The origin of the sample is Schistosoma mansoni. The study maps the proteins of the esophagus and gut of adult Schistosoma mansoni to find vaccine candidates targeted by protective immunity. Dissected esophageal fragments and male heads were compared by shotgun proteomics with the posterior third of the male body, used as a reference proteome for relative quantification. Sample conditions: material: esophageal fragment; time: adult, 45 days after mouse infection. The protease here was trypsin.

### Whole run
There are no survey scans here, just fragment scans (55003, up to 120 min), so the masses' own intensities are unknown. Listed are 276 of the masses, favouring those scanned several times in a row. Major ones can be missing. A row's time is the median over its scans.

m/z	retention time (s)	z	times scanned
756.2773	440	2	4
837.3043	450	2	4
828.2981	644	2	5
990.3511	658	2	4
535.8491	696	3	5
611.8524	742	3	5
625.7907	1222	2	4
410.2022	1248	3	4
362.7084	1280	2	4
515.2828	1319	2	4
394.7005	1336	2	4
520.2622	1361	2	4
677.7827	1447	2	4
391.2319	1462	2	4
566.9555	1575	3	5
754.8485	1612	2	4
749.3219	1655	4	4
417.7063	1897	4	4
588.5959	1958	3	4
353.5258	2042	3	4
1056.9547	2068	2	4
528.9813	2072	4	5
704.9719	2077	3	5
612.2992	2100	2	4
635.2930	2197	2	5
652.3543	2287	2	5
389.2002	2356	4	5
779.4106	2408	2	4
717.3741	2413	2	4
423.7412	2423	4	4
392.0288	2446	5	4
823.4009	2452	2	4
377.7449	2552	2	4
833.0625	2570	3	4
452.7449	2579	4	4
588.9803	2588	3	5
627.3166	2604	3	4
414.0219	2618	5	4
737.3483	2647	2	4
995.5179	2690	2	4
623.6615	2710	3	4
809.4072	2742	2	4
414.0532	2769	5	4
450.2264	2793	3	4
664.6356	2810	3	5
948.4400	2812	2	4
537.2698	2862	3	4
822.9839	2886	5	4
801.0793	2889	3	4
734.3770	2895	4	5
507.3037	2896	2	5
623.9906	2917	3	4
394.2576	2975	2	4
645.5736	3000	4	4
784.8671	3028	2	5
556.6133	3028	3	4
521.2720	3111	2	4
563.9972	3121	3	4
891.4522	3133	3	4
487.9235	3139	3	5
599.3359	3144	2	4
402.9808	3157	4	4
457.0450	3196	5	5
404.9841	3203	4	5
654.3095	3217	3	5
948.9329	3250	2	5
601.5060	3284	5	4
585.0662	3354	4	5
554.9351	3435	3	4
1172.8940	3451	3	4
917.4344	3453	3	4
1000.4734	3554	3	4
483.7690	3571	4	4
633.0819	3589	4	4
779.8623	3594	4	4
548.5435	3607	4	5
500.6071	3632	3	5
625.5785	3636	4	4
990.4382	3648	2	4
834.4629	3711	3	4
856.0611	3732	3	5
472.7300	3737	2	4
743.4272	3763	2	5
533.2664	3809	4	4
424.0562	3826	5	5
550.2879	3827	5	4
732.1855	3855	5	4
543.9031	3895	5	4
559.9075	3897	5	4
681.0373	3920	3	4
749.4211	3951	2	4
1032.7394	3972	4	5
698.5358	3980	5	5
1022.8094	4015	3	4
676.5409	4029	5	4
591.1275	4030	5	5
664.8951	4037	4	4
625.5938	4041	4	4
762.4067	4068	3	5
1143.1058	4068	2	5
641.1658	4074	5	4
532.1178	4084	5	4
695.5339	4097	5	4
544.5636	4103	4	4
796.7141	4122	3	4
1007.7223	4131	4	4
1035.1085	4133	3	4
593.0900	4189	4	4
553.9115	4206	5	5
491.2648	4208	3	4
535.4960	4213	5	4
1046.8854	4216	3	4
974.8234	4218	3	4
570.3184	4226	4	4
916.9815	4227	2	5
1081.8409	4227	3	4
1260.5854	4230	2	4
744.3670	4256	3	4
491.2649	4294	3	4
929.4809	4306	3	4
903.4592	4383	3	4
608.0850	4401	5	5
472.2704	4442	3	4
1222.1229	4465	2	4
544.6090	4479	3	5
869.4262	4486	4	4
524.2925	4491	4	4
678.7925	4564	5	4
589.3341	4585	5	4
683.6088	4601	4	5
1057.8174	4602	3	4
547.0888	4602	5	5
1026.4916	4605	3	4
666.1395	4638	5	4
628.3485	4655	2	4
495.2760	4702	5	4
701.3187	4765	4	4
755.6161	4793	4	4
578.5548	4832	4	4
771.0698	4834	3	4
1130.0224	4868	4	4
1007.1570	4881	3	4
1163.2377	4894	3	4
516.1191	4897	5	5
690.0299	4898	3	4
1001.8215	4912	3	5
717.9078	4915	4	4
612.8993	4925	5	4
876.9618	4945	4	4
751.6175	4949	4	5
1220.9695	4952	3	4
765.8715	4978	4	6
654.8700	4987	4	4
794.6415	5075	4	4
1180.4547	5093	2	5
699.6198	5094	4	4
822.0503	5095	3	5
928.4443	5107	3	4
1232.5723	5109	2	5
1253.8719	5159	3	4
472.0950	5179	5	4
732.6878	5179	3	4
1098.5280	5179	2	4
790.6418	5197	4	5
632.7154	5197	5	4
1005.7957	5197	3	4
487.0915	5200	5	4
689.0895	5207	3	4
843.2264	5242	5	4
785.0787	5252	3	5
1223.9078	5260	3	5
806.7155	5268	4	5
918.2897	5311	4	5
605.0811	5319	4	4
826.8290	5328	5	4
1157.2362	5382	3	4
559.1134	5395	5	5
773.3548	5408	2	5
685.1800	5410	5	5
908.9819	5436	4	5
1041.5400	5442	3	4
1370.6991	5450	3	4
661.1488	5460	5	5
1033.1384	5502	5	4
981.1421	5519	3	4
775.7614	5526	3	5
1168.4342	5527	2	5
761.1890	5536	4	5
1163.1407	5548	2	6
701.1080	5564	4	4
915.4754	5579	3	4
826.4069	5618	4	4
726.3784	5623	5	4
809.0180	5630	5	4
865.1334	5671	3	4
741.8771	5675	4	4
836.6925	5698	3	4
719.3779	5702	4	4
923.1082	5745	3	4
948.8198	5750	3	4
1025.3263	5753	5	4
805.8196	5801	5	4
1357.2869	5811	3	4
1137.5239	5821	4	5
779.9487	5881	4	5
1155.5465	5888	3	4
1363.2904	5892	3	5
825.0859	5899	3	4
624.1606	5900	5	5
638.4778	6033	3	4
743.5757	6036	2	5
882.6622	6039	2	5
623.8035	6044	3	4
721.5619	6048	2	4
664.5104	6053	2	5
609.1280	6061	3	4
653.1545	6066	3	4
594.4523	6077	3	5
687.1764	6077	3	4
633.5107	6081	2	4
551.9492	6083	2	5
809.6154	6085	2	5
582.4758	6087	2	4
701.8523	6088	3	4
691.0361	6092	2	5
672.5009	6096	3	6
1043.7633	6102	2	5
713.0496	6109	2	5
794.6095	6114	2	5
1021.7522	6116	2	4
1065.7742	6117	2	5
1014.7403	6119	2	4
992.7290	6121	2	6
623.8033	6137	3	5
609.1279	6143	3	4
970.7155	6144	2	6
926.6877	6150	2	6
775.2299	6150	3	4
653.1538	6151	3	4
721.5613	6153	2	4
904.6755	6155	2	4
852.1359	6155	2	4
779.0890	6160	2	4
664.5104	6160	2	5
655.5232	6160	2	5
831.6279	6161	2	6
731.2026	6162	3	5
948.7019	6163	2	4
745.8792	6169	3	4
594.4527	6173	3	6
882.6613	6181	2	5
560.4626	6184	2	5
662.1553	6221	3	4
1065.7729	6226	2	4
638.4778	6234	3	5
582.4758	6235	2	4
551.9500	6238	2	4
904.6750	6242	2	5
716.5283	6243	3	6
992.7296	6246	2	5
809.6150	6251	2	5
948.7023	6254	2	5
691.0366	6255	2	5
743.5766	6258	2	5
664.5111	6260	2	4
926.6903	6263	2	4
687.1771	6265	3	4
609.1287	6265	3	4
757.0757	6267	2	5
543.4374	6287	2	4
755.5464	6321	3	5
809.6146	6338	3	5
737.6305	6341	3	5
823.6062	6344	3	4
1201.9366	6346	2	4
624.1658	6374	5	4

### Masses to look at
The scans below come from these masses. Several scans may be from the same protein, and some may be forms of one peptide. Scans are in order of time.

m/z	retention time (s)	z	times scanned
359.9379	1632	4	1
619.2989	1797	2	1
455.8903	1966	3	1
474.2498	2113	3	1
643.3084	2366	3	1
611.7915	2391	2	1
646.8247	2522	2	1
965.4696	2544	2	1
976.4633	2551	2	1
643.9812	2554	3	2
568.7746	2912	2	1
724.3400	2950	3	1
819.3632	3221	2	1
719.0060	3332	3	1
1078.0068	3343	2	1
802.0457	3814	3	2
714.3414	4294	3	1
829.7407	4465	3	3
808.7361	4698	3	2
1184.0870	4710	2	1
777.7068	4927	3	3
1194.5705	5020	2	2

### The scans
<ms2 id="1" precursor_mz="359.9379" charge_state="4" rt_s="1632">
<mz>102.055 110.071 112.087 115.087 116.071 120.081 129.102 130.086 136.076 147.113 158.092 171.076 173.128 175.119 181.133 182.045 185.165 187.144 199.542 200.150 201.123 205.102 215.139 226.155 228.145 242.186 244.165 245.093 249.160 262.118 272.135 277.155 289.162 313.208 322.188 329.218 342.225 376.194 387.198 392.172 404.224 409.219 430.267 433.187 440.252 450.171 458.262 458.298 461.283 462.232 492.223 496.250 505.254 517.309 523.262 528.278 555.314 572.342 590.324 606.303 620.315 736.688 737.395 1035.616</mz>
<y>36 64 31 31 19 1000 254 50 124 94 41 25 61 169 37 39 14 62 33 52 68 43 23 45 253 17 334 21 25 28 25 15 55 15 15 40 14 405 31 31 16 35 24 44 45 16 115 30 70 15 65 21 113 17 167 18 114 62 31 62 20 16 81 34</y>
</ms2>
Annotation: 102.055: E immonium, 112.087: R-NH3 immonium, 120.081: F immonium, 129.102: y1-H2O, 130.086: y1-NH3, 147.113: y1, 200.150: a2, 228.145: b2, 277.155: b5++, 461.283: y4, 590.324: y5, 737.395: y6
Candidate sequences:
1. RAPIDM[Oxidation]FEGTRK - 99%
Another precursor seems to contribute: KISEPFSNR, 3+, precursor 359.86. Ions: 175.119: y1, 242.186: b2, 289.162: y2, 329.218: b3, 376.194: y3, 458.262: b4, 523.262: y4, 555.314: b5, 620.315: y5

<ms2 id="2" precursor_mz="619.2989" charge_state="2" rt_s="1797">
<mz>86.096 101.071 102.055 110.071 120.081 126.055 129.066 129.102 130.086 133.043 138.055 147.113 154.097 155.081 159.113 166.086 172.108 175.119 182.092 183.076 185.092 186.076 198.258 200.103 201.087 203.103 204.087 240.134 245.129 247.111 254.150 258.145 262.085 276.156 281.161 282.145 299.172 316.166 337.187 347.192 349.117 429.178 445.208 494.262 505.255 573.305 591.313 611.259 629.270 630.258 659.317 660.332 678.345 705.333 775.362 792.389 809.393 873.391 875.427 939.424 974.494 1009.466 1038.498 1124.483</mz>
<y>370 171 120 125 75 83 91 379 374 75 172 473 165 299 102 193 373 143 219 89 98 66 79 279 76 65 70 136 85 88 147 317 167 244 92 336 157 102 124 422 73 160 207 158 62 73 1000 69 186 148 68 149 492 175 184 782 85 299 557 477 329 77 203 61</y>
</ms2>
Annotation: 101.071: a1, 102.055: E immonium, 120.081: F immonium, 129.102: y1-H2O, 130.086: y1-NH3, 147.113: y1, 172.108: a2, 182.092: b2-H2O, 183.076: b2-NH3, 185.092: int. SP, 200.103: b2, 201.087: int. AE, 245.129: int. PF, 247.111: int. VM[Oxidation], 258.145: y2-H2O, 262.085: int. M[Oxidation]N, 276.156: y2, 281.161: b3-H2O, 282.145: b3-NH3, 299.172: b3, 316.166: int. PFA, 347.192: y3, 349.117: int. M[Oxidation]NS, 429.178: b4-NH3, 445.208: int. PFAE, 494.262: y4, 573.305: y5-H2O, 591.313: y5, 629.270: b6-H2O, 630.258: b6-NH3, 660.332: y6-H2O, 678.345: y6, 775.362: y7-NH3, 792.389: y7, 873.391: b8-H2O, 875.427: y8-CH4SO, 939.424: y8, 974.494: y9-CH4SO, 1038.498: y9
Candidate sequences:
1. QAVM[Oxidation]NSPFAEK - 99%

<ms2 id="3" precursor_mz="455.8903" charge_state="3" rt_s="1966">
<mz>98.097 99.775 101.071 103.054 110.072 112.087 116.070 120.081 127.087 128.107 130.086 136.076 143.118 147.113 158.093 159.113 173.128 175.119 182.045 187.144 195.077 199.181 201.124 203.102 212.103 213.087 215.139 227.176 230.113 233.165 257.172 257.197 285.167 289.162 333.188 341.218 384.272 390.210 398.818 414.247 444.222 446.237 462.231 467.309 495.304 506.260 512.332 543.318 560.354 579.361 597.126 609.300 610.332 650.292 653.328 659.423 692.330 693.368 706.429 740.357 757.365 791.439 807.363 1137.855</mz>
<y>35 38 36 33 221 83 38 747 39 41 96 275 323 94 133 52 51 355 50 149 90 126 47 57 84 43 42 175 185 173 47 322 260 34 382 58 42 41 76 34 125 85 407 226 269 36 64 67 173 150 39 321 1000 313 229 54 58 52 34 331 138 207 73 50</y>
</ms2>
Annotation: 112.087: R-NH3 immonium, 120.081: F immonium, 158.093: y1-NH3, 175.119: y1, 257.172: a2, 285.167: b2, 333.188: y3, 444.222: y4-H2O, 462.231: y4, 467.309: a4, 495.304: b4, 609.300: y5, 610.332: b5, 693.368: b6-CH4SO, 757.365: b6, 807.363: y7-CH4SO
Candidate sequences:
1. [Carbamidomethyl]-RAPIDM[Oxidation]FEGTR - 70%

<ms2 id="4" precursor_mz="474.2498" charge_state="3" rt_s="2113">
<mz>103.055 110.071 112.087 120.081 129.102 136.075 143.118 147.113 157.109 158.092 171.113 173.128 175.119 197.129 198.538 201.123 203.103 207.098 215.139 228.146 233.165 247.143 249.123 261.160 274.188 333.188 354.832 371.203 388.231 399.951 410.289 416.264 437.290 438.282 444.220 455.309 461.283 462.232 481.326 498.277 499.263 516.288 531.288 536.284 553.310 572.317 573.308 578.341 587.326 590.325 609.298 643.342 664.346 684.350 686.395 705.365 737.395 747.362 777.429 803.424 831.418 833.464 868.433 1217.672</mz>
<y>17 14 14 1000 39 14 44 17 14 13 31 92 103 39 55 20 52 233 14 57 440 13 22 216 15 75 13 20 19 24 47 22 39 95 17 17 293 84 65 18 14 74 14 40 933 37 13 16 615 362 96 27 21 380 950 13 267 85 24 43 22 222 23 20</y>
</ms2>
Relative to scan 1, the neutral mass is about 15.99 Da lighter. The peaks in common include that scan's b2, y1, y4, y5 and y6.
Annotation: 112.087: R-NH3 immonium, 120.081: F immonium, 129.102: y1-H2O, 147.113: y1, 228.146: b2, 410.289: a4, 438.282: b4, 444.220: int. EGTR, 461.283: y4, 536.284: b5-NH3, 553.310: b5, 572.317: y5-H2O, 590.325: y5, 684.350: b6, 737.395: y6, 803.424: a7, 831.418: b7, 868.433: y7
Candidate sequences:
1. RAPIDMFEGTRK - 99%
Another precursor seems to contribute: LFVAQNVR, 2+, precursor 473.78. Ions: 175.119: y1, 261.160: b2, 274.188: y2, 388.231: y3, 516.288: y4, 587.326: y5, 686.395: y6, 833.464: y7

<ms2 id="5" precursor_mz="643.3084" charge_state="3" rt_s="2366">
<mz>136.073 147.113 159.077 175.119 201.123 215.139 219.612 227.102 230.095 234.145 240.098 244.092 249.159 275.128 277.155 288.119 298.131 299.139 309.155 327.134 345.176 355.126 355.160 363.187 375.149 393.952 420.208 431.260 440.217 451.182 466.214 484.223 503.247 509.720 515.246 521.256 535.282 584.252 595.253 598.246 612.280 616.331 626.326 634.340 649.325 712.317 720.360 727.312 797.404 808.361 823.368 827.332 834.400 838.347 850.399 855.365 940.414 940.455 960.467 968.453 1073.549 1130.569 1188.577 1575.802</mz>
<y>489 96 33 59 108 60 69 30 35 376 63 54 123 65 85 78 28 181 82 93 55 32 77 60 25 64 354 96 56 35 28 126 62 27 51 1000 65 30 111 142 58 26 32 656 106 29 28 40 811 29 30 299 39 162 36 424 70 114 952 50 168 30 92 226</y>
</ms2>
Annotation: 136.073: Y immonium, 147.113: y1, 159.077: int. TG, 215.139: int. IT, 234.145: y2, 240.098: int. E[Dehydrated]Q, 244.092: int. QD, 249.159: int. IY-CO, 277.155: int. IY, 288.119: int. TGE, 298.131: b5-NH3++, 299.139: int. YY-CO, 327.134: int. YY, 345.176: y3-H2O, 363.187: y3, 375.149: int. TGES, 420.208: y4, 440.217: int. IYY, 466.214: b4-H2O, 484.223: b4, 503.247: y5-H2O, 521.256: y5, 595.253: b5-NH3, 612.280: b5, 616.331: y6-H2O, 634.340: y6, 797.404: y7, 838.347: b7-NH3, 855.365: b7, 940.455: a8, 960.467: y8, 968.453: b8, 1073.549: y9, 1188.577: y10
Candidate sequences:
1. M[Oxidation]KPE[Dehydrated]QQDIYYITGESK - 50%
2. MKP[Oxidation]E[Dehydrated]QQDIYYITGESK - 25%

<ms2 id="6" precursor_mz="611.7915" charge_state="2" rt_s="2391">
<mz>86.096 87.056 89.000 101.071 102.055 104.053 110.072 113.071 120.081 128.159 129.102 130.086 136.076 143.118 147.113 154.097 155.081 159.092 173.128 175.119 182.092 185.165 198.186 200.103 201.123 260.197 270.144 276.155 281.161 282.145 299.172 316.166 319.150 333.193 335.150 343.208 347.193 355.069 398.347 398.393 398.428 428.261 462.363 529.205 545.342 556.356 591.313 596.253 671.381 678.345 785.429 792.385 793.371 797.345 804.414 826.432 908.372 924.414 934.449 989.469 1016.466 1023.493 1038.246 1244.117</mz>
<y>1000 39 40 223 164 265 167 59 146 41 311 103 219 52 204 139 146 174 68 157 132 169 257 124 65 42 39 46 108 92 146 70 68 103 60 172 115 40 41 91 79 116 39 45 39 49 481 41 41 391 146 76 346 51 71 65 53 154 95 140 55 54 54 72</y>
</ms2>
Relative to scan 2, this peptide measures about 15.01 Da lighter. Recurring here: that scan's b2, b3, y1, y2, y3, y5 and y6. Shifted by that mass: scan 2's y8 to 924.414.
Annotation: 101.071: a1, 102.055: E immonium, 104.053: M immonium, 120.081: F immonium, 129.102: y1-H2O, 130.086: y1-NH3, 147.113: y1, 182.092: b2-H2O, 200.103: b2, 276.155: y2, 281.161: b3-H2O, 282.145: b3-NH3, 299.172: b3, 316.166: int. PFA, 347.193: y3, 591.313: y5, 678.345: y6, 793.371: y7, 924.414: y8
Candidate sequences:
1. QAVMN[Deamidated]SPFAEK - 99%

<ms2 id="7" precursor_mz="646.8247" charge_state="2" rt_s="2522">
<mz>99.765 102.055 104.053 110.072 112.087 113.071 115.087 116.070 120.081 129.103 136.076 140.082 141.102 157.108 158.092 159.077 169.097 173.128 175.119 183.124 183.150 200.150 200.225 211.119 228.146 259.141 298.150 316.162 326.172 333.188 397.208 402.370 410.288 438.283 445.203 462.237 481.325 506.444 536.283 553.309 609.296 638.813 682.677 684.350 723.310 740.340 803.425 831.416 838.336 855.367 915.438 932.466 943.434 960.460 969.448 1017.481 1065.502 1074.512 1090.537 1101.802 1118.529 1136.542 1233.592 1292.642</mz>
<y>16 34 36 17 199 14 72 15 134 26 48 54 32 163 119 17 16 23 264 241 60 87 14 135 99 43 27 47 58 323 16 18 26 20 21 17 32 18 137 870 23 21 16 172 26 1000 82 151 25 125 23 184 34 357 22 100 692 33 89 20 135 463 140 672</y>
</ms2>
Relative to scan 4, the neutral mass is about 128.09 Da lighter. Recurring here: scan 4's b2, b4, b5, b6 and b7. Shifted by that mass: that scan's y4 to 333.188 (y3 here), y6 to 609.296 (y5 here), y7 to 740.340 (y6 here).
Annotation: 102.055: E immonium, 104.053: M immonium, 112.087: R-NH3 immonium, 120.081: F immonium, 141.102: int. AP-CO, 157.108: y1-H2O, 158.092: y1-NH3, 159.077: int. GT, 169.097: int. AP, 175.119: y1, 200.150: a2, 211.119: b2-NH3, 228.146: b2, 259.141: y2-NH3, 316.162: y3-NH3, 326.172: int. PID, 333.188: y3, 397.208: int. APID, 410.288: a4, 438.283: b4, 445.203: y4-NH3, 536.283: b5-NH3, 553.309: b5, 609.296: y5, 684.350: b6, 723.310: y6-NH3, 740.340: y6, 803.425: a7, 831.416: b7, 838.336: y7-NH3, 855.367: y7, 932.466: a8, 943.434: b8-NH3, 960.460: b8, 1017.481: b9, 1065.502: y9, 1090.537: a10, 1118.529: b10, 1136.542: y10, 1292.642: precursor
Candidate sequences:
1. RAPIDMFEGTR - 99%

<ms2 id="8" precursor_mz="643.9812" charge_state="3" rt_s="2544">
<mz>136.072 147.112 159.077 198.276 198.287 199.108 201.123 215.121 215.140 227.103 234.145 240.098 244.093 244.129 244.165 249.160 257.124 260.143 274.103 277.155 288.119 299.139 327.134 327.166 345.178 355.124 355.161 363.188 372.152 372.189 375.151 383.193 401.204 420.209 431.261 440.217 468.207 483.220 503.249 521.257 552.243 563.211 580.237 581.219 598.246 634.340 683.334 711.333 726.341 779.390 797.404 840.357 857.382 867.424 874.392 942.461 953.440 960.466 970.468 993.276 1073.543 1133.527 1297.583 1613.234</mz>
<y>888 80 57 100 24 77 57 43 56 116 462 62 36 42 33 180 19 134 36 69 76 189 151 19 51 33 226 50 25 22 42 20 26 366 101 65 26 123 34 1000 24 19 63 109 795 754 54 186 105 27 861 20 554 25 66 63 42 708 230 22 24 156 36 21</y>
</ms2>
Annotation: 147.112: y1, 159.077: int. TG, 199.108: int. PE-CO, 215.140: int. IT, 227.103: int. PE, 234.145: y2, 244.093: int. QD, 249.160: int. IY-CO, 257.124: int. QQ, 260.143: b2, 274.103: int. GES, 277.155: int. IY, 288.119: int. TGE, 299.139: b5-NH3++, 327.134: int. YY, 345.178: y3-H2O, 355.161: int. PEQ, 363.188: y3, 372.152: int. QQD, 375.151: int. TGES, 401.204: int. ITGE, 420.209: y4, 440.217: int. IYY, 483.220: int. PEQQ, 503.249: y5-H2O, 521.257: y5, 598.246: int. PEQQD, 634.340: y6, 711.333: int. PEQQDI, 779.390: y7-H2O, 797.404: y7, 840.357: b7-NH3, 857.382: b7, 942.461: y8-H2O, 953.440: b8-NH3, 960.466: y8, 970.468: b8, 1073.543: y9, 1133.527: b9
Candidate sequences:
1. MKPEQQDIYYITGESK - 99%

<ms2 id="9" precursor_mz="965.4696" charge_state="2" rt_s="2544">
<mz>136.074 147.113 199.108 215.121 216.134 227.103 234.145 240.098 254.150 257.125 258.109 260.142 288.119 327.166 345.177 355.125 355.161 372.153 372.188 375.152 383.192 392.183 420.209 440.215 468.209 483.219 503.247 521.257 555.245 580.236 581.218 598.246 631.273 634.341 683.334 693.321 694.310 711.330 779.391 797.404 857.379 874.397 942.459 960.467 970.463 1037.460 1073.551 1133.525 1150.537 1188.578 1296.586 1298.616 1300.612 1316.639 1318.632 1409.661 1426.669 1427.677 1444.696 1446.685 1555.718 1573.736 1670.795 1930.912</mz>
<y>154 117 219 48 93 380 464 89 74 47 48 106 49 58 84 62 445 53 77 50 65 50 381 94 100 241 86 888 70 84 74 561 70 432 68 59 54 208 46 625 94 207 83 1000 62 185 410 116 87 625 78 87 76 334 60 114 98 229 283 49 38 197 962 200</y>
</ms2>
The same neutral mass as scan 8, at another charge and at about the same time. Recurring here: that scan's y1, y2, y4, y5, y6, y7, y8 and y9.
Annotation: 136.074: Y immonium, 147.113: y1, 199.108: int. PE-CO, 216.134: y2-H2O, 227.103: int. PE, 234.145: y2, 240.098: int. EQ-H2O, 257.125: int. QQ, 258.109: int. EQ, 260.142: b2, 288.119: int. TGE, 345.177: y3-H2O, 355.161: int. PEQ, 372.153: int. QQD, 375.152: int. TGES, 392.183: int. DIY, 420.209: y4, 440.215: int. IYY, 483.219: int. PEQQ, 503.247: y5-H2O, 521.257: y5, 555.245: int. DIYY, 598.246: int. PEQQD, 634.341: y6, 711.330: int. PEQQDI, 779.391: y7-H2O, 797.404: y7, 857.379: b7, 942.459: y8-H2O, 960.467: y8, 970.463: b8, 1073.551: y9, 1133.525: b9, 1188.578: y10, 1296.586: b10, 1298.616: y11-H2O, 1316.639: y11, 1427.677: y12-NH3, 1444.696: y12, 1555.718: y13-H2O, 1573.736: y13, 1670.795: y14
Candidate sequences:
1. MKPEQQDIYYITGESK - 99%

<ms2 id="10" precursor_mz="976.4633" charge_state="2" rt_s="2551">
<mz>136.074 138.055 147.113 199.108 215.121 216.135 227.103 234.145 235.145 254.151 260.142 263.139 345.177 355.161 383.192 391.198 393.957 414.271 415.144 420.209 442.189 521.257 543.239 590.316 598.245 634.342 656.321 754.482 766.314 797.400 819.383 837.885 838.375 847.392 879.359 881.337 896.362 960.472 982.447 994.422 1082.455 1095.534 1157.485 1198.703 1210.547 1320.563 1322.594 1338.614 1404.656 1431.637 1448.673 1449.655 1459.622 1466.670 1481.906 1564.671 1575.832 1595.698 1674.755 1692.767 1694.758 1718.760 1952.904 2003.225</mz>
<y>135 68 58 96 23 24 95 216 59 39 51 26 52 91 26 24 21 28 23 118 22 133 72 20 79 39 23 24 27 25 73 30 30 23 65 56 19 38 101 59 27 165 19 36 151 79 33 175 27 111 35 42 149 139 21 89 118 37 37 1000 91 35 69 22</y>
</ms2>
Against scan 9, this peptide measures about 21.99 Da heavier. Shared peaks include that scan's b2, y1, y2, y4, y5, y6, y7 and y8. Shifted by that mass: that scan's b7 to 879.359, y10 to 1210.547, y11 to 1338.614, y12 to 1466.670, y13 to 1595.698.
Annotation: 136.074: Y immonium, 147.113: y1, 199.108: int. PE-CO, 216.135: y2-H2O, 227.103: int. PE, 234.145: y2, 235.145: y2 iso1, 260.142: b2, 345.177: y3-H2O, 355.161: int. PEQ, 420.209: y4, 521.257: y5, 634.342: y6, 797.400: y7, 837.885: y14-H2O++, 838.375: y14-NH3++, 879.359: b7, 960.472: y8, 1210.547: y10, 1338.614: y11, 1431.637: b11, 1448.673: y12-H2O, 1449.655: y12-NH3, 1466.670: y12, 1595.698: y13, 1674.755: y14-H2O, 1692.767: y14, 1718.760: b14
Candidate sequences:
1. MKPEQQDIYYITGESK with a sodium ion in place of a proton (+21.982 Da); the site is not settled - 90%

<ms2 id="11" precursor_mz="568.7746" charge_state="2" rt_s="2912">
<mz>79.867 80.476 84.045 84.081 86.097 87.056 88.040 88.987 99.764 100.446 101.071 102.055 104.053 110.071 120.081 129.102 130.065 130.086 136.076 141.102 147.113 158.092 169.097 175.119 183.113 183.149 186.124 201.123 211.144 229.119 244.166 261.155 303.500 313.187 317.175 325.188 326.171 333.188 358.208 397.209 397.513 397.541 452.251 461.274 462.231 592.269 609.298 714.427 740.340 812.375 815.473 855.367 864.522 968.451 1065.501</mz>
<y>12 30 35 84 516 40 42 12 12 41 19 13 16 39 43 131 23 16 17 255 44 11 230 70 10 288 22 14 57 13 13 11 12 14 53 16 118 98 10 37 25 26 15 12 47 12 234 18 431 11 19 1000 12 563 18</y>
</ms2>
Compared with scan 7, the neutral mass is about 156.10 Da lighter. The peaks in common include scan 7's y1, y3, y5, y6, y7 and y9. Shifted by that mass: that scan's b5 to 397.209 (b4 here).
Annotation: 84.045: E-H2O immonium, 86.097: L/I immonium, 88.040: D immonium, 102.055: E immonium, 104.053: M immonium, 120.081: F immonium, 141.102: a2, 158.092: y1-NH3, 169.097: b2, 175.119: y1, 183.149: int. PI-CO, 201.123: int. ID-CO, 211.144: int. PI, 229.119: int. ID, 326.171: int. PID, 333.188: y3, 397.209: b4, 462.231: y4, 592.269: y5-NH3, 609.298: y5, 740.340: y6, 855.367: y7, 968.451: y8, 1065.501: y9
Candidate sequences:
1. APIDMFEGTR - 99%

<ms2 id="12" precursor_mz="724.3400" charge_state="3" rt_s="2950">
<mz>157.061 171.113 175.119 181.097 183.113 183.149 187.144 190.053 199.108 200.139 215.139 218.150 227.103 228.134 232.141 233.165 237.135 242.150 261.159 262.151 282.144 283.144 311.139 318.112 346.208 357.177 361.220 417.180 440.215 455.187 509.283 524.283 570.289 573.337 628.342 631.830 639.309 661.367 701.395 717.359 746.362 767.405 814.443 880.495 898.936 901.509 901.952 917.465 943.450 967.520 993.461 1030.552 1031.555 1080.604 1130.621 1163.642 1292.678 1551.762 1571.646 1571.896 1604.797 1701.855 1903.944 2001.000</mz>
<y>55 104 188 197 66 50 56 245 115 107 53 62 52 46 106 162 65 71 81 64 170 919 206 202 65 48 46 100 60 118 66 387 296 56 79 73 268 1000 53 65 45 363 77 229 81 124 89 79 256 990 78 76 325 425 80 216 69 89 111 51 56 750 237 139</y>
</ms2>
Annotation: 175.119: y1, 262.151: y2, 283.144: a2, 311.139: b2, 361.220: y3, 524.283: y4, 639.309: y5, 767.405: y6, 880.495: y7, 967.520: y8, 1080.604: y9, 1163.642: y10-CH4SO, 1292.678: y11-CH4SO, 1551.762: y14-CH4SO
Candidate sequences:
1. FYSSASGDEM[Oxidation]ISLKDYVSR - 99%

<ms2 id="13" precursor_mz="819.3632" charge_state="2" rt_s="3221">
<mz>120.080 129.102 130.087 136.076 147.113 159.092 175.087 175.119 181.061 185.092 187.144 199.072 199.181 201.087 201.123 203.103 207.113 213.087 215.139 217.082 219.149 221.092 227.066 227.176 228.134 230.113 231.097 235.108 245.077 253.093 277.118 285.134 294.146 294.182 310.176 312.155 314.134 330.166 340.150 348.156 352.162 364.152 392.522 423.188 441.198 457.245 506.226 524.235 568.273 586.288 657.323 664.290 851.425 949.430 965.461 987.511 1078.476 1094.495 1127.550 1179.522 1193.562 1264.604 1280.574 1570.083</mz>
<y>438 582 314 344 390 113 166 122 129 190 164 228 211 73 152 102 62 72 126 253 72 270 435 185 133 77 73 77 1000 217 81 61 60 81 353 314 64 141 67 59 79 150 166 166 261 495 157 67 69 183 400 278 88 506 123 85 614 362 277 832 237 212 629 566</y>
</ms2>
Annotation: 120.080: F immonium, 129.102: y1-H2O, 130.087: y1-NH3, 136.076: Y immonium, 147.113: y1, 185.092: int. TT-H2O, 187.144: int. IT-CO, 201.087: int. AE, 203.103: int. TT, 207.113: int. YA-CO, 213.087: int. TE-H2O, 215.139: int. IT, 217.082: a2, 227.066: b2-H2O, 231.097: int. TE, 235.108: int. YA, 245.077: b2, 277.118: int. EF, 310.176: y2, 330.166: a3, 340.150: b3-H2O, 348.156: int. AEF, 364.152: int. EYA, 441.198: b4-H2O, 457.245: y3, 568.273: y4-H2O, 586.288: y4, 657.323: y5, 949.430: y7, 1078.476: y8, 1179.522: y9, 1280.574: y10
Candidate sequences:
1. EDITTEEYAEFYK - 99%

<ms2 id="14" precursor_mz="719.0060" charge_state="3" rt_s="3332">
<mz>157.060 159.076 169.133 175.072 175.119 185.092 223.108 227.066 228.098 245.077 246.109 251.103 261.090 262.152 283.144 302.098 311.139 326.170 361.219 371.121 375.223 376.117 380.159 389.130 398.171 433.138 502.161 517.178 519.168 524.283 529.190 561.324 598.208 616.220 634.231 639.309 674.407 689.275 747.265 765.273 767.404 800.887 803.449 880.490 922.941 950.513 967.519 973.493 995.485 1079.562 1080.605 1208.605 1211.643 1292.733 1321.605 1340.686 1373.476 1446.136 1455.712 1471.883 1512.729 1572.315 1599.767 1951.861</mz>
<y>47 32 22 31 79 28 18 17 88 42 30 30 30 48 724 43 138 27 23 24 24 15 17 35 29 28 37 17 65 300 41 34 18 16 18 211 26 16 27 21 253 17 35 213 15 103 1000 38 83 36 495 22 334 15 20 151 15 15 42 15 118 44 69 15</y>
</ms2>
Against scan 12, the neutral mass is about 16.00 Da lighter. Recurring here: scan 12's y2, y3, y4, y5, y6, y7, y8 and y9.
Annotation: 157.060: int. SS-H2O, 159.076: int. SA, 175.072: int. SS, 175.119: y1, 223.108: int. YS-CO, 227.066: int. DE-H2O, 228.098: int. SSA-H2O, 245.077: int. DE, 246.109: int. SSA, 251.103: int. YS, 261.090: int. EM, 262.152: y2, 283.144: a2, 302.098: int. GDE, 311.139: b2, 361.219: y3, 376.117: int. DEM, 380.159: b3-H2O, 389.130: int. SGDE, 398.171: b3, 433.138: int. GDEM, 524.283: y4, 639.309: y5, 767.404: y6, 880.490: y7, 922.941: y17++, 967.519: y8, 1080.605: y9, 1211.643: y10, 1340.686: y11, 1455.712: y12, 1512.729: y13, 1599.767: y14
Candidate sequences:
1. FYSSASGDEMISLKDYVSR - 99%

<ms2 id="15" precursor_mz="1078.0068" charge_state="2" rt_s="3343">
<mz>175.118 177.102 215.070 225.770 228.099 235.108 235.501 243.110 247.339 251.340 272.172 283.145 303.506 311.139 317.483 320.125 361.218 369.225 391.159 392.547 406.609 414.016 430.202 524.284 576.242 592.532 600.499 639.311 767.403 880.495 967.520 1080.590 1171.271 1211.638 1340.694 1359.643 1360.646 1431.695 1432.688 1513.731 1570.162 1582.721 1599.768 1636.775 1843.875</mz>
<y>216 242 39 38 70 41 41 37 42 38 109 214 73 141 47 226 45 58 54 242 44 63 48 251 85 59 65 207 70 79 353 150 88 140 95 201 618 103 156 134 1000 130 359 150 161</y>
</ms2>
The same neutral mass as scan 14, at another charge and at about the same time. Recurring here: that scan's y5, y6, y7, y8, y9, y10, y11 and y14.
Annotation: 175.118: y1, 283.145: a2, 311.139: b2, 361.218: y3, 524.284: y4, 639.311: y5, 767.403: y6, 880.495: y7, 967.520: y8, 1080.590: y9, 1211.638: y10, 1340.694: y11, 1582.721: y14-NH3, 1599.768: y14
Candidate sequences:
1. FYSSASGDEMISLKDYVSR - 99%

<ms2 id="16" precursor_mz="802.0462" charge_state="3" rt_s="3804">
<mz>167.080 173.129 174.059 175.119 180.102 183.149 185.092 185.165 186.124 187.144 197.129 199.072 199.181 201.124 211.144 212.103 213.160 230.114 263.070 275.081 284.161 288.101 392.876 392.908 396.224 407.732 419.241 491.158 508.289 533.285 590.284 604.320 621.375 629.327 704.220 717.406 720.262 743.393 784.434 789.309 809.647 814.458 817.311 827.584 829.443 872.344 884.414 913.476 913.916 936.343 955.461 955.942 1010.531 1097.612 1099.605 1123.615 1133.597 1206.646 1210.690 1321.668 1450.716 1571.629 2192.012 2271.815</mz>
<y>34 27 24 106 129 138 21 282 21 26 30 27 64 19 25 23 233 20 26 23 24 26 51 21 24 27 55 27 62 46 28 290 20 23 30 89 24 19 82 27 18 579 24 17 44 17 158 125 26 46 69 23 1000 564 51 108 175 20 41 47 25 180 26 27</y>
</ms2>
Annotation: 175.119: y1, 185.165: a2, 213.160: b2, 508.289: y4, 590.284: int. PEYLS, 621.375: y5, 629.327: b5, 784.434: y6, 913.476: y7, 1010.531: y8, 1123.615: y9, 1206.646: y10-CH4SO, 1450.716: y12-CH4SO
Candidate sequences:
1. VLIM[Carbamidomethyl]DTC[Carbamidomethyl]EDM[Oxidation]IPEYLSFVR - 45%
2. VLIMD[Carbamidomethyl]TC[Carbamidomethyl]EDM[Oxidation]IPEYLSFVR - 10%
3. [Carbamidomethyl]-VLIMDTC[Carbamidomethyl]EDM[Oxidation]IPEYLSFVR - 10%

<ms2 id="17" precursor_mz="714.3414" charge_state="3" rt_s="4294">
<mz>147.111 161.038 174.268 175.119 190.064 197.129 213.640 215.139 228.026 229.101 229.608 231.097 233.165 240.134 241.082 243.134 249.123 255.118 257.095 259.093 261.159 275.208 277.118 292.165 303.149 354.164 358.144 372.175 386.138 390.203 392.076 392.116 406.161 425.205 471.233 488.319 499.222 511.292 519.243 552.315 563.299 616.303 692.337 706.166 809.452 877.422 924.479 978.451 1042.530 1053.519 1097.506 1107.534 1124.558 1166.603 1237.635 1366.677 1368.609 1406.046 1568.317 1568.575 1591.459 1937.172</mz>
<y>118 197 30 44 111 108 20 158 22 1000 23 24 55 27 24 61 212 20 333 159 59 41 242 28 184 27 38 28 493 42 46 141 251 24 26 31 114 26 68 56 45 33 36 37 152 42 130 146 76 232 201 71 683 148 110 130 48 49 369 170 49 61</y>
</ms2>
Annotation: 147.111: y1, 215.139: int. IE-CO, 229.101: a2, 231.097: int. EE-CO, 233.165: int. LF-CO, 241.082: int. EE-H2O, 243.134: int. IE, 249.123: int. FE-CO, 257.095: b2, 259.093: int. EE, 261.159: int. LF, 275.208: y2, 277.118: int. FE, 292.165: int. YK, 354.164: int. EEI-H2O, 358.144: a3, 372.175: int. EEI, 386.138: b3, 390.203: int. ELF, 406.161: int. FEE, 499.222: b4, 519.243: int. ELFE, 552.315: y4, 809.452: y6, 924.479: y7, 1053.519: y8, 1107.534: y9-NH3, 1124.558: y9, 1237.635: y10, 1366.677: y11
Candidate sequences:
1. C[Pyro-carbamidomethyl]IELFEEIAEDKENYKK - 75%

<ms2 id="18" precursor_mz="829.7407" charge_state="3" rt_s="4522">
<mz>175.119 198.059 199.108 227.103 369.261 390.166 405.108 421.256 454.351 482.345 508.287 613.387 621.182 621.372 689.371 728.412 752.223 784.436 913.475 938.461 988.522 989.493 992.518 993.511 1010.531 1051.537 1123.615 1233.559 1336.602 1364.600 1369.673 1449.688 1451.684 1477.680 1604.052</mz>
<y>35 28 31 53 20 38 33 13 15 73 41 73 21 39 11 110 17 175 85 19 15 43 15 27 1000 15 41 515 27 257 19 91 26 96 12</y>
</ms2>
Annotation: 175.119: y1, 199.108: int. PE-CO, 227.103: int. PE, 369.261: b3, 390.166: int. PEY, 405.108: int. C[Carbamidomethyl]ED, 421.256: y3, 454.351: a4, 482.345: b4, 508.287: y4, 613.387: b5, 621.372: y5, 728.412: b6, 784.436: y6, 913.475: y7, 989.493: b8, 992.518: y8-H2O, 993.511: y8-NH3, 1010.531: y8, 1123.615: y9, 1233.559: b10, 1336.602: a11, 1364.600: b11, 1369.673: y11, 1449.688: a12, 1477.680: b12
Candidate sequences:
1. RVLIMDTC[Carbamidomethyl]EDMIPEYLSFVR - 99%

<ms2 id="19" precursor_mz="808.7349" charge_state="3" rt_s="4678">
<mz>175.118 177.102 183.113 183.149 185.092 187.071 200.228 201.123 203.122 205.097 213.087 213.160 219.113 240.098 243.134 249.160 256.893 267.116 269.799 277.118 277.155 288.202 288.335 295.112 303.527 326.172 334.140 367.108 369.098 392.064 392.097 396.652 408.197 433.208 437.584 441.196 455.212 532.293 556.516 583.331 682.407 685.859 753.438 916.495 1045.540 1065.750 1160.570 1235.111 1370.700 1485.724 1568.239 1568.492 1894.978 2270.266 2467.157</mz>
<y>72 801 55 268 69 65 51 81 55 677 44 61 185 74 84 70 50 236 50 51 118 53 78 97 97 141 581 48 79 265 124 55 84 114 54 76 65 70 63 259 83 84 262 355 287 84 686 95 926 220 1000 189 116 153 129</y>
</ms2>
Annotation: 175.118: y1, 177.102: a2, 183.113: int. VT-H2O, 185.092: int. DP-CO, 201.123: int. VT, 205.097: b2, 213.087: int. DP, 213.160: int. VL, 249.160: int. LY-CO, 267.116: int. YM-CO, 277.118: int. FE, 277.155: int. LY, 288.202: y2, 295.112: int. YM, 326.172: int. DPI, 334.140: b3, 408.197: int. LYM, 433.208: b4, 441.196: int. DPID, 455.212: int. PIDE, 583.331: y4, 682.407: y5, 685.859: y11++, 753.438: y6, 916.495: y7, 1045.540: y8, 1160.570: y9, 1370.700: y11, 1485.724: y12
Candidate sequences:
1. GFEVLYMVDPIDEYAVTH[Carbamidomethyl]LR - 75%

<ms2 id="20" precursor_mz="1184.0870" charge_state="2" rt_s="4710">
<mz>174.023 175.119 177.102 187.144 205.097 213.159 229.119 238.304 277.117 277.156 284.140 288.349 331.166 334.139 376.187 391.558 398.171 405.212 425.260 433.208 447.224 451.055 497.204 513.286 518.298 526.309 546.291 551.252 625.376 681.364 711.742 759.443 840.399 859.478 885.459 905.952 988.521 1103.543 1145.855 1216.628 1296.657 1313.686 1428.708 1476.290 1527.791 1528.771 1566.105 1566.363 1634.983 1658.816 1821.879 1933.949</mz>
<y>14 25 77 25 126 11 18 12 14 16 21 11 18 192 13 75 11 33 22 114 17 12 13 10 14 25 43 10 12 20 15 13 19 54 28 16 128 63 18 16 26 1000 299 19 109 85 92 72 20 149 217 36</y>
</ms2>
Annotation: 175.119: y1, 177.102: a2, 205.097: b2, 213.159: int. VL, 229.119: int. EV, 277.117: int. FE, 277.156: int. LY, 334.139: b3, 376.187: int. FEV, 405.212: a4, 425.260: y3, 433.208: b4, 518.298: a5, 526.309: y4, 546.291: b5, 625.376: y5, 840.399: b7, 859.478: y7, 988.521: y8, 1103.543: y9, 1216.628: y10, 1296.657: y11-NH3, 1313.686: y11, 1428.708: y12, 1527.791: y13, 1658.816: y14, 1821.879: y15
Candidate sequences:
1. GFEVLYMVDPIDEYAVTHLR - 99%

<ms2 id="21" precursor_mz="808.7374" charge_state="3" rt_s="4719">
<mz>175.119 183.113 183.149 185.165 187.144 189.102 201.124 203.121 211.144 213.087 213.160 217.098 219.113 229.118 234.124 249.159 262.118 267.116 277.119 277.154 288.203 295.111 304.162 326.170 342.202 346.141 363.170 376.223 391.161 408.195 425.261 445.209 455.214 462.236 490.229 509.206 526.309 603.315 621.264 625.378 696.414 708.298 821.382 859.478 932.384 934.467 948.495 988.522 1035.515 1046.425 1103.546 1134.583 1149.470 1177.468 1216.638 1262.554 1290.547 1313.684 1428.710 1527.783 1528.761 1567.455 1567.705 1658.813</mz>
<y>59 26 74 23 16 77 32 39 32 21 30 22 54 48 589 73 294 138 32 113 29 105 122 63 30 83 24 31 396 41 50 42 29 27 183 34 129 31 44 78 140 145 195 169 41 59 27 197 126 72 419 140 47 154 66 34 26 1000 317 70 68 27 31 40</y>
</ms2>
Against scan 20, the neutral mass is about 57.03 Da heavier. The peaks in common include that scan's y7, y8, y9, y10, y11, y12, y13 and y14. Moved by the same mass: scan 20's b3 to 391.161, b4 to 490.229, b5 to 603.315.
Annotation: 175.119: y1, 183.113: int. VT-H2O, 183.149: int. PI-CO, 185.165: int. VL-CO, 201.124: int. VT, 211.144: int. PI, 213.087: int. DP, 213.160: int. VL, 229.118: int. EV, 234.124: a2, 249.159: int. LY-CO, 262.118: b2, 267.116: int. YM-CO, 277.119: int. FE, 277.154: int. LY, 288.203: y2, 295.111: int. YM, 326.170: int. DPI, 342.202: int. EVL, 346.141: int. MVD, 363.170: a3, 376.223: int. VLY, 391.161: b3, 408.195: int. LYM, 425.261: y3, 455.214: int. PIDE, 462.236: a4, 490.229: b4, 509.206: int. YMVD, 526.309: y4, 603.315: b5, 625.378: y5, 696.414: y6, 859.478: y7, 988.522: y8, 1103.546: y9, 1216.638: y10, 1313.684: y11, 1428.710: y12, 1527.783: y13, 1658.813: y14
Candidate sequences:
1. [Carbamidomethyl]-GFEVLYMVDPIDEYAVTHLR - 75%

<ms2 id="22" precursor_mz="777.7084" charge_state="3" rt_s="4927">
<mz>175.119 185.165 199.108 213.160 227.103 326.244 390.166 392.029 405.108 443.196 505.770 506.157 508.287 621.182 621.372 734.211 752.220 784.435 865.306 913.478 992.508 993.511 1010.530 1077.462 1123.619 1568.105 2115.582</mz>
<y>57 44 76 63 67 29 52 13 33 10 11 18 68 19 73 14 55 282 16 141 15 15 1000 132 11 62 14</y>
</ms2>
Compared with scan 18, the neutral mass is about 156.10 Da lighter. Recurring here: that scan's y1, y4, y5, y6, y7, y8 and y9. Moved by the same mass: scan 18's b3 to 213.160 (b2 here), b4 to 326.244 (b3 here), b10 to 1077.462 (b9 here).
Annotation: 175.119: y1, 185.165: a2, 199.108: int. PE-CO, 213.160: b2, 227.103: int. PE, 326.244: b3, 390.166: int. PEY, 405.108: int. C[Carbamidomethyl]ED, 505.770: y8++, 506.157: int. DTC[Carbamidomethyl]E, 508.287: y4, 621.372: y5, 784.435: y6, 913.478: y7, 993.511: y8-NH3, 1010.530: y8, 1077.462: b9, 1123.619: y9
Candidate sequences:
1. VLIMDTC[Carbamidomethyl]EDMIPEYLSFVR - 99%

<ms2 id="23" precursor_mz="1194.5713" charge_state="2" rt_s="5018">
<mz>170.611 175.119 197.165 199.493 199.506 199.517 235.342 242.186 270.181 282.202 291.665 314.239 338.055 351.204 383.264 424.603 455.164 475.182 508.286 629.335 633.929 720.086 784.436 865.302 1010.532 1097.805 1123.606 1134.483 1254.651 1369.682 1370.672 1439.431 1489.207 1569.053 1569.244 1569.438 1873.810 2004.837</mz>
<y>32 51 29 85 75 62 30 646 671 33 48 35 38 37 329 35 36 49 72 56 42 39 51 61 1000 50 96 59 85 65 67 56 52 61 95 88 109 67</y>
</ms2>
Against scan 22, this peptide measures about 57.02 Da heavier. Recurring here: scan 22's y1, y4, y6, y8 and y9. Moved by the same mass: scan 22's b2 to 270.181, b3 to 383.264, b9 to 1134.483.
Annotation: 175.119: y1, 242.186: a2, 270.181: b2, 383.264: b3, 508.286: y4, 629.335: b5, 784.436: y6, 1010.532: y8, 1123.606: y9, 1134.483: b9, 1254.651: y10, 1369.682: y11
Candidate sequences:
1. [Carbamidomethyl]-VLIMDTC[Carbamidomethyl]EDMIPEYLSFVR - 70%

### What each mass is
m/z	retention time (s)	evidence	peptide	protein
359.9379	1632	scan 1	RAPIDM[Oxidation]FEGTRK	Putative heat shock protein (A0A3Q0KHG3)
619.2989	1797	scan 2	QAVM[Oxidation]NSPFAEK	Putative heat shock protein (A0A3Q0KHG3)
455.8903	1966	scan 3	[Carbamidomethyl]-RAPIDM[Oxidation]FEGTR (uncertain)	Putative heat shock protein (A0A3Q0KHG3), if the peptide is right
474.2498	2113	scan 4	RAPIDMFEGTRK	Putative heat shock protein (A0A3Q0KHG3)
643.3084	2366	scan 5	M[Oxidation]KPE[Dehydrated]QQDIYYITGESK (uncertain)	Putative heat shock protein (A0A3Q0KHG3), if the peptide is right
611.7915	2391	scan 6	QAVMN[Deamidated]SPFAEK	Putative heat shock protein (A0A3Q0KHG3)
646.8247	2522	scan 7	RAPIDMFEGTR	Putative heat shock protein (A0A3Q0KHG3)
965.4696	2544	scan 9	MKPEQQDIYYITGESK	Putative heat shock protein (A0A3Q0KHG3)
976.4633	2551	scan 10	MKPEQQDIYYITGESK plus a sodium ion in place of a proton (+21.982 Da), site not determined	Putative heat shock protein (A0A3Q0KHG3)
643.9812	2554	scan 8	MKPEQQDIYYITGESK	Putative heat shock protein (A0A3Q0KHG3)
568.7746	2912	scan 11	APIDMFEGTR	Putative heat shock protein (A0A3Q0KHG3)
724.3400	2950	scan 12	FYSSASGDEM[Oxidation]ISLKDYVSR	Putative heat shock protein (A0A3Q0KHG3)
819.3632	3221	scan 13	EDITTEEYAEFYK	Putative heat shock protein (A0A3Q0KHG3)
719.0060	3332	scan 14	FYSSASGDEMISLKDYVSR	Putative heat shock protein (A0A3Q0KHG3)
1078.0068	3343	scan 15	FYSSASGDEMISLKDYVSR	Putative heat shock protein (A0A3Q0KHG3)
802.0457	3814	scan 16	VLIM[Carbamidomethyl]DTC[Carbamidomethyl]EDM[Oxidation]IPEYLSFVR (only a guess)	Putative heat shock protein (A0A3Q0KHG3), if the peptide is right
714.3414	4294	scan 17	C[Pyro-carbamidomethyl]IELFEEIAEDKENYKK (uncertain)	Putative heat shock protein (A0A3Q0KHG3), if the peptide is right
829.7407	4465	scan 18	RVLIMDTC[Carbamidomethyl]EDMIPEYLSFVR	Putative heat shock protein (A0A3Q0KHG3)
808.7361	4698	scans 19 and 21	[Carbamidomethyl]-GFEVLYMVDPIDEYAVTHLR (uncertain)	Putative heat shock protein (A0A3Q0KHG3), if the peptide is right
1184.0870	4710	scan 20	GFEVLYMVDPIDEYAVTHLR	Putative heat shock protein (A0A3Q0KHG3)
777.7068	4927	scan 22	VLIMDTC[Carbamidomethyl]EDMIPEYLSFVR	Putative heat shock protein (A0A3Q0KHG3)
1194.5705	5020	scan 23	[Carbamidomethyl]-VLIMDTC[Carbamidomethyl]EDMIPEYLSFVR (uncertain)	Putative heat shock protein (A0A3Q0KHG3), if the peptide is right

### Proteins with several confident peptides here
- Scans 1, 2, 4, 6, 7, 8, 9, 10, 11, 12, 13, 14, 15, 18, 20 and 22: 10 peptides of Putative heat shock protein (A0A3Q0KHG3). These scans cover residues 288-300, 332-343, 354-373, 452-497 and 502-521 of its 718 residues. Scans 3, 5, 16, 17, 19, 21 and 23 may belong here too.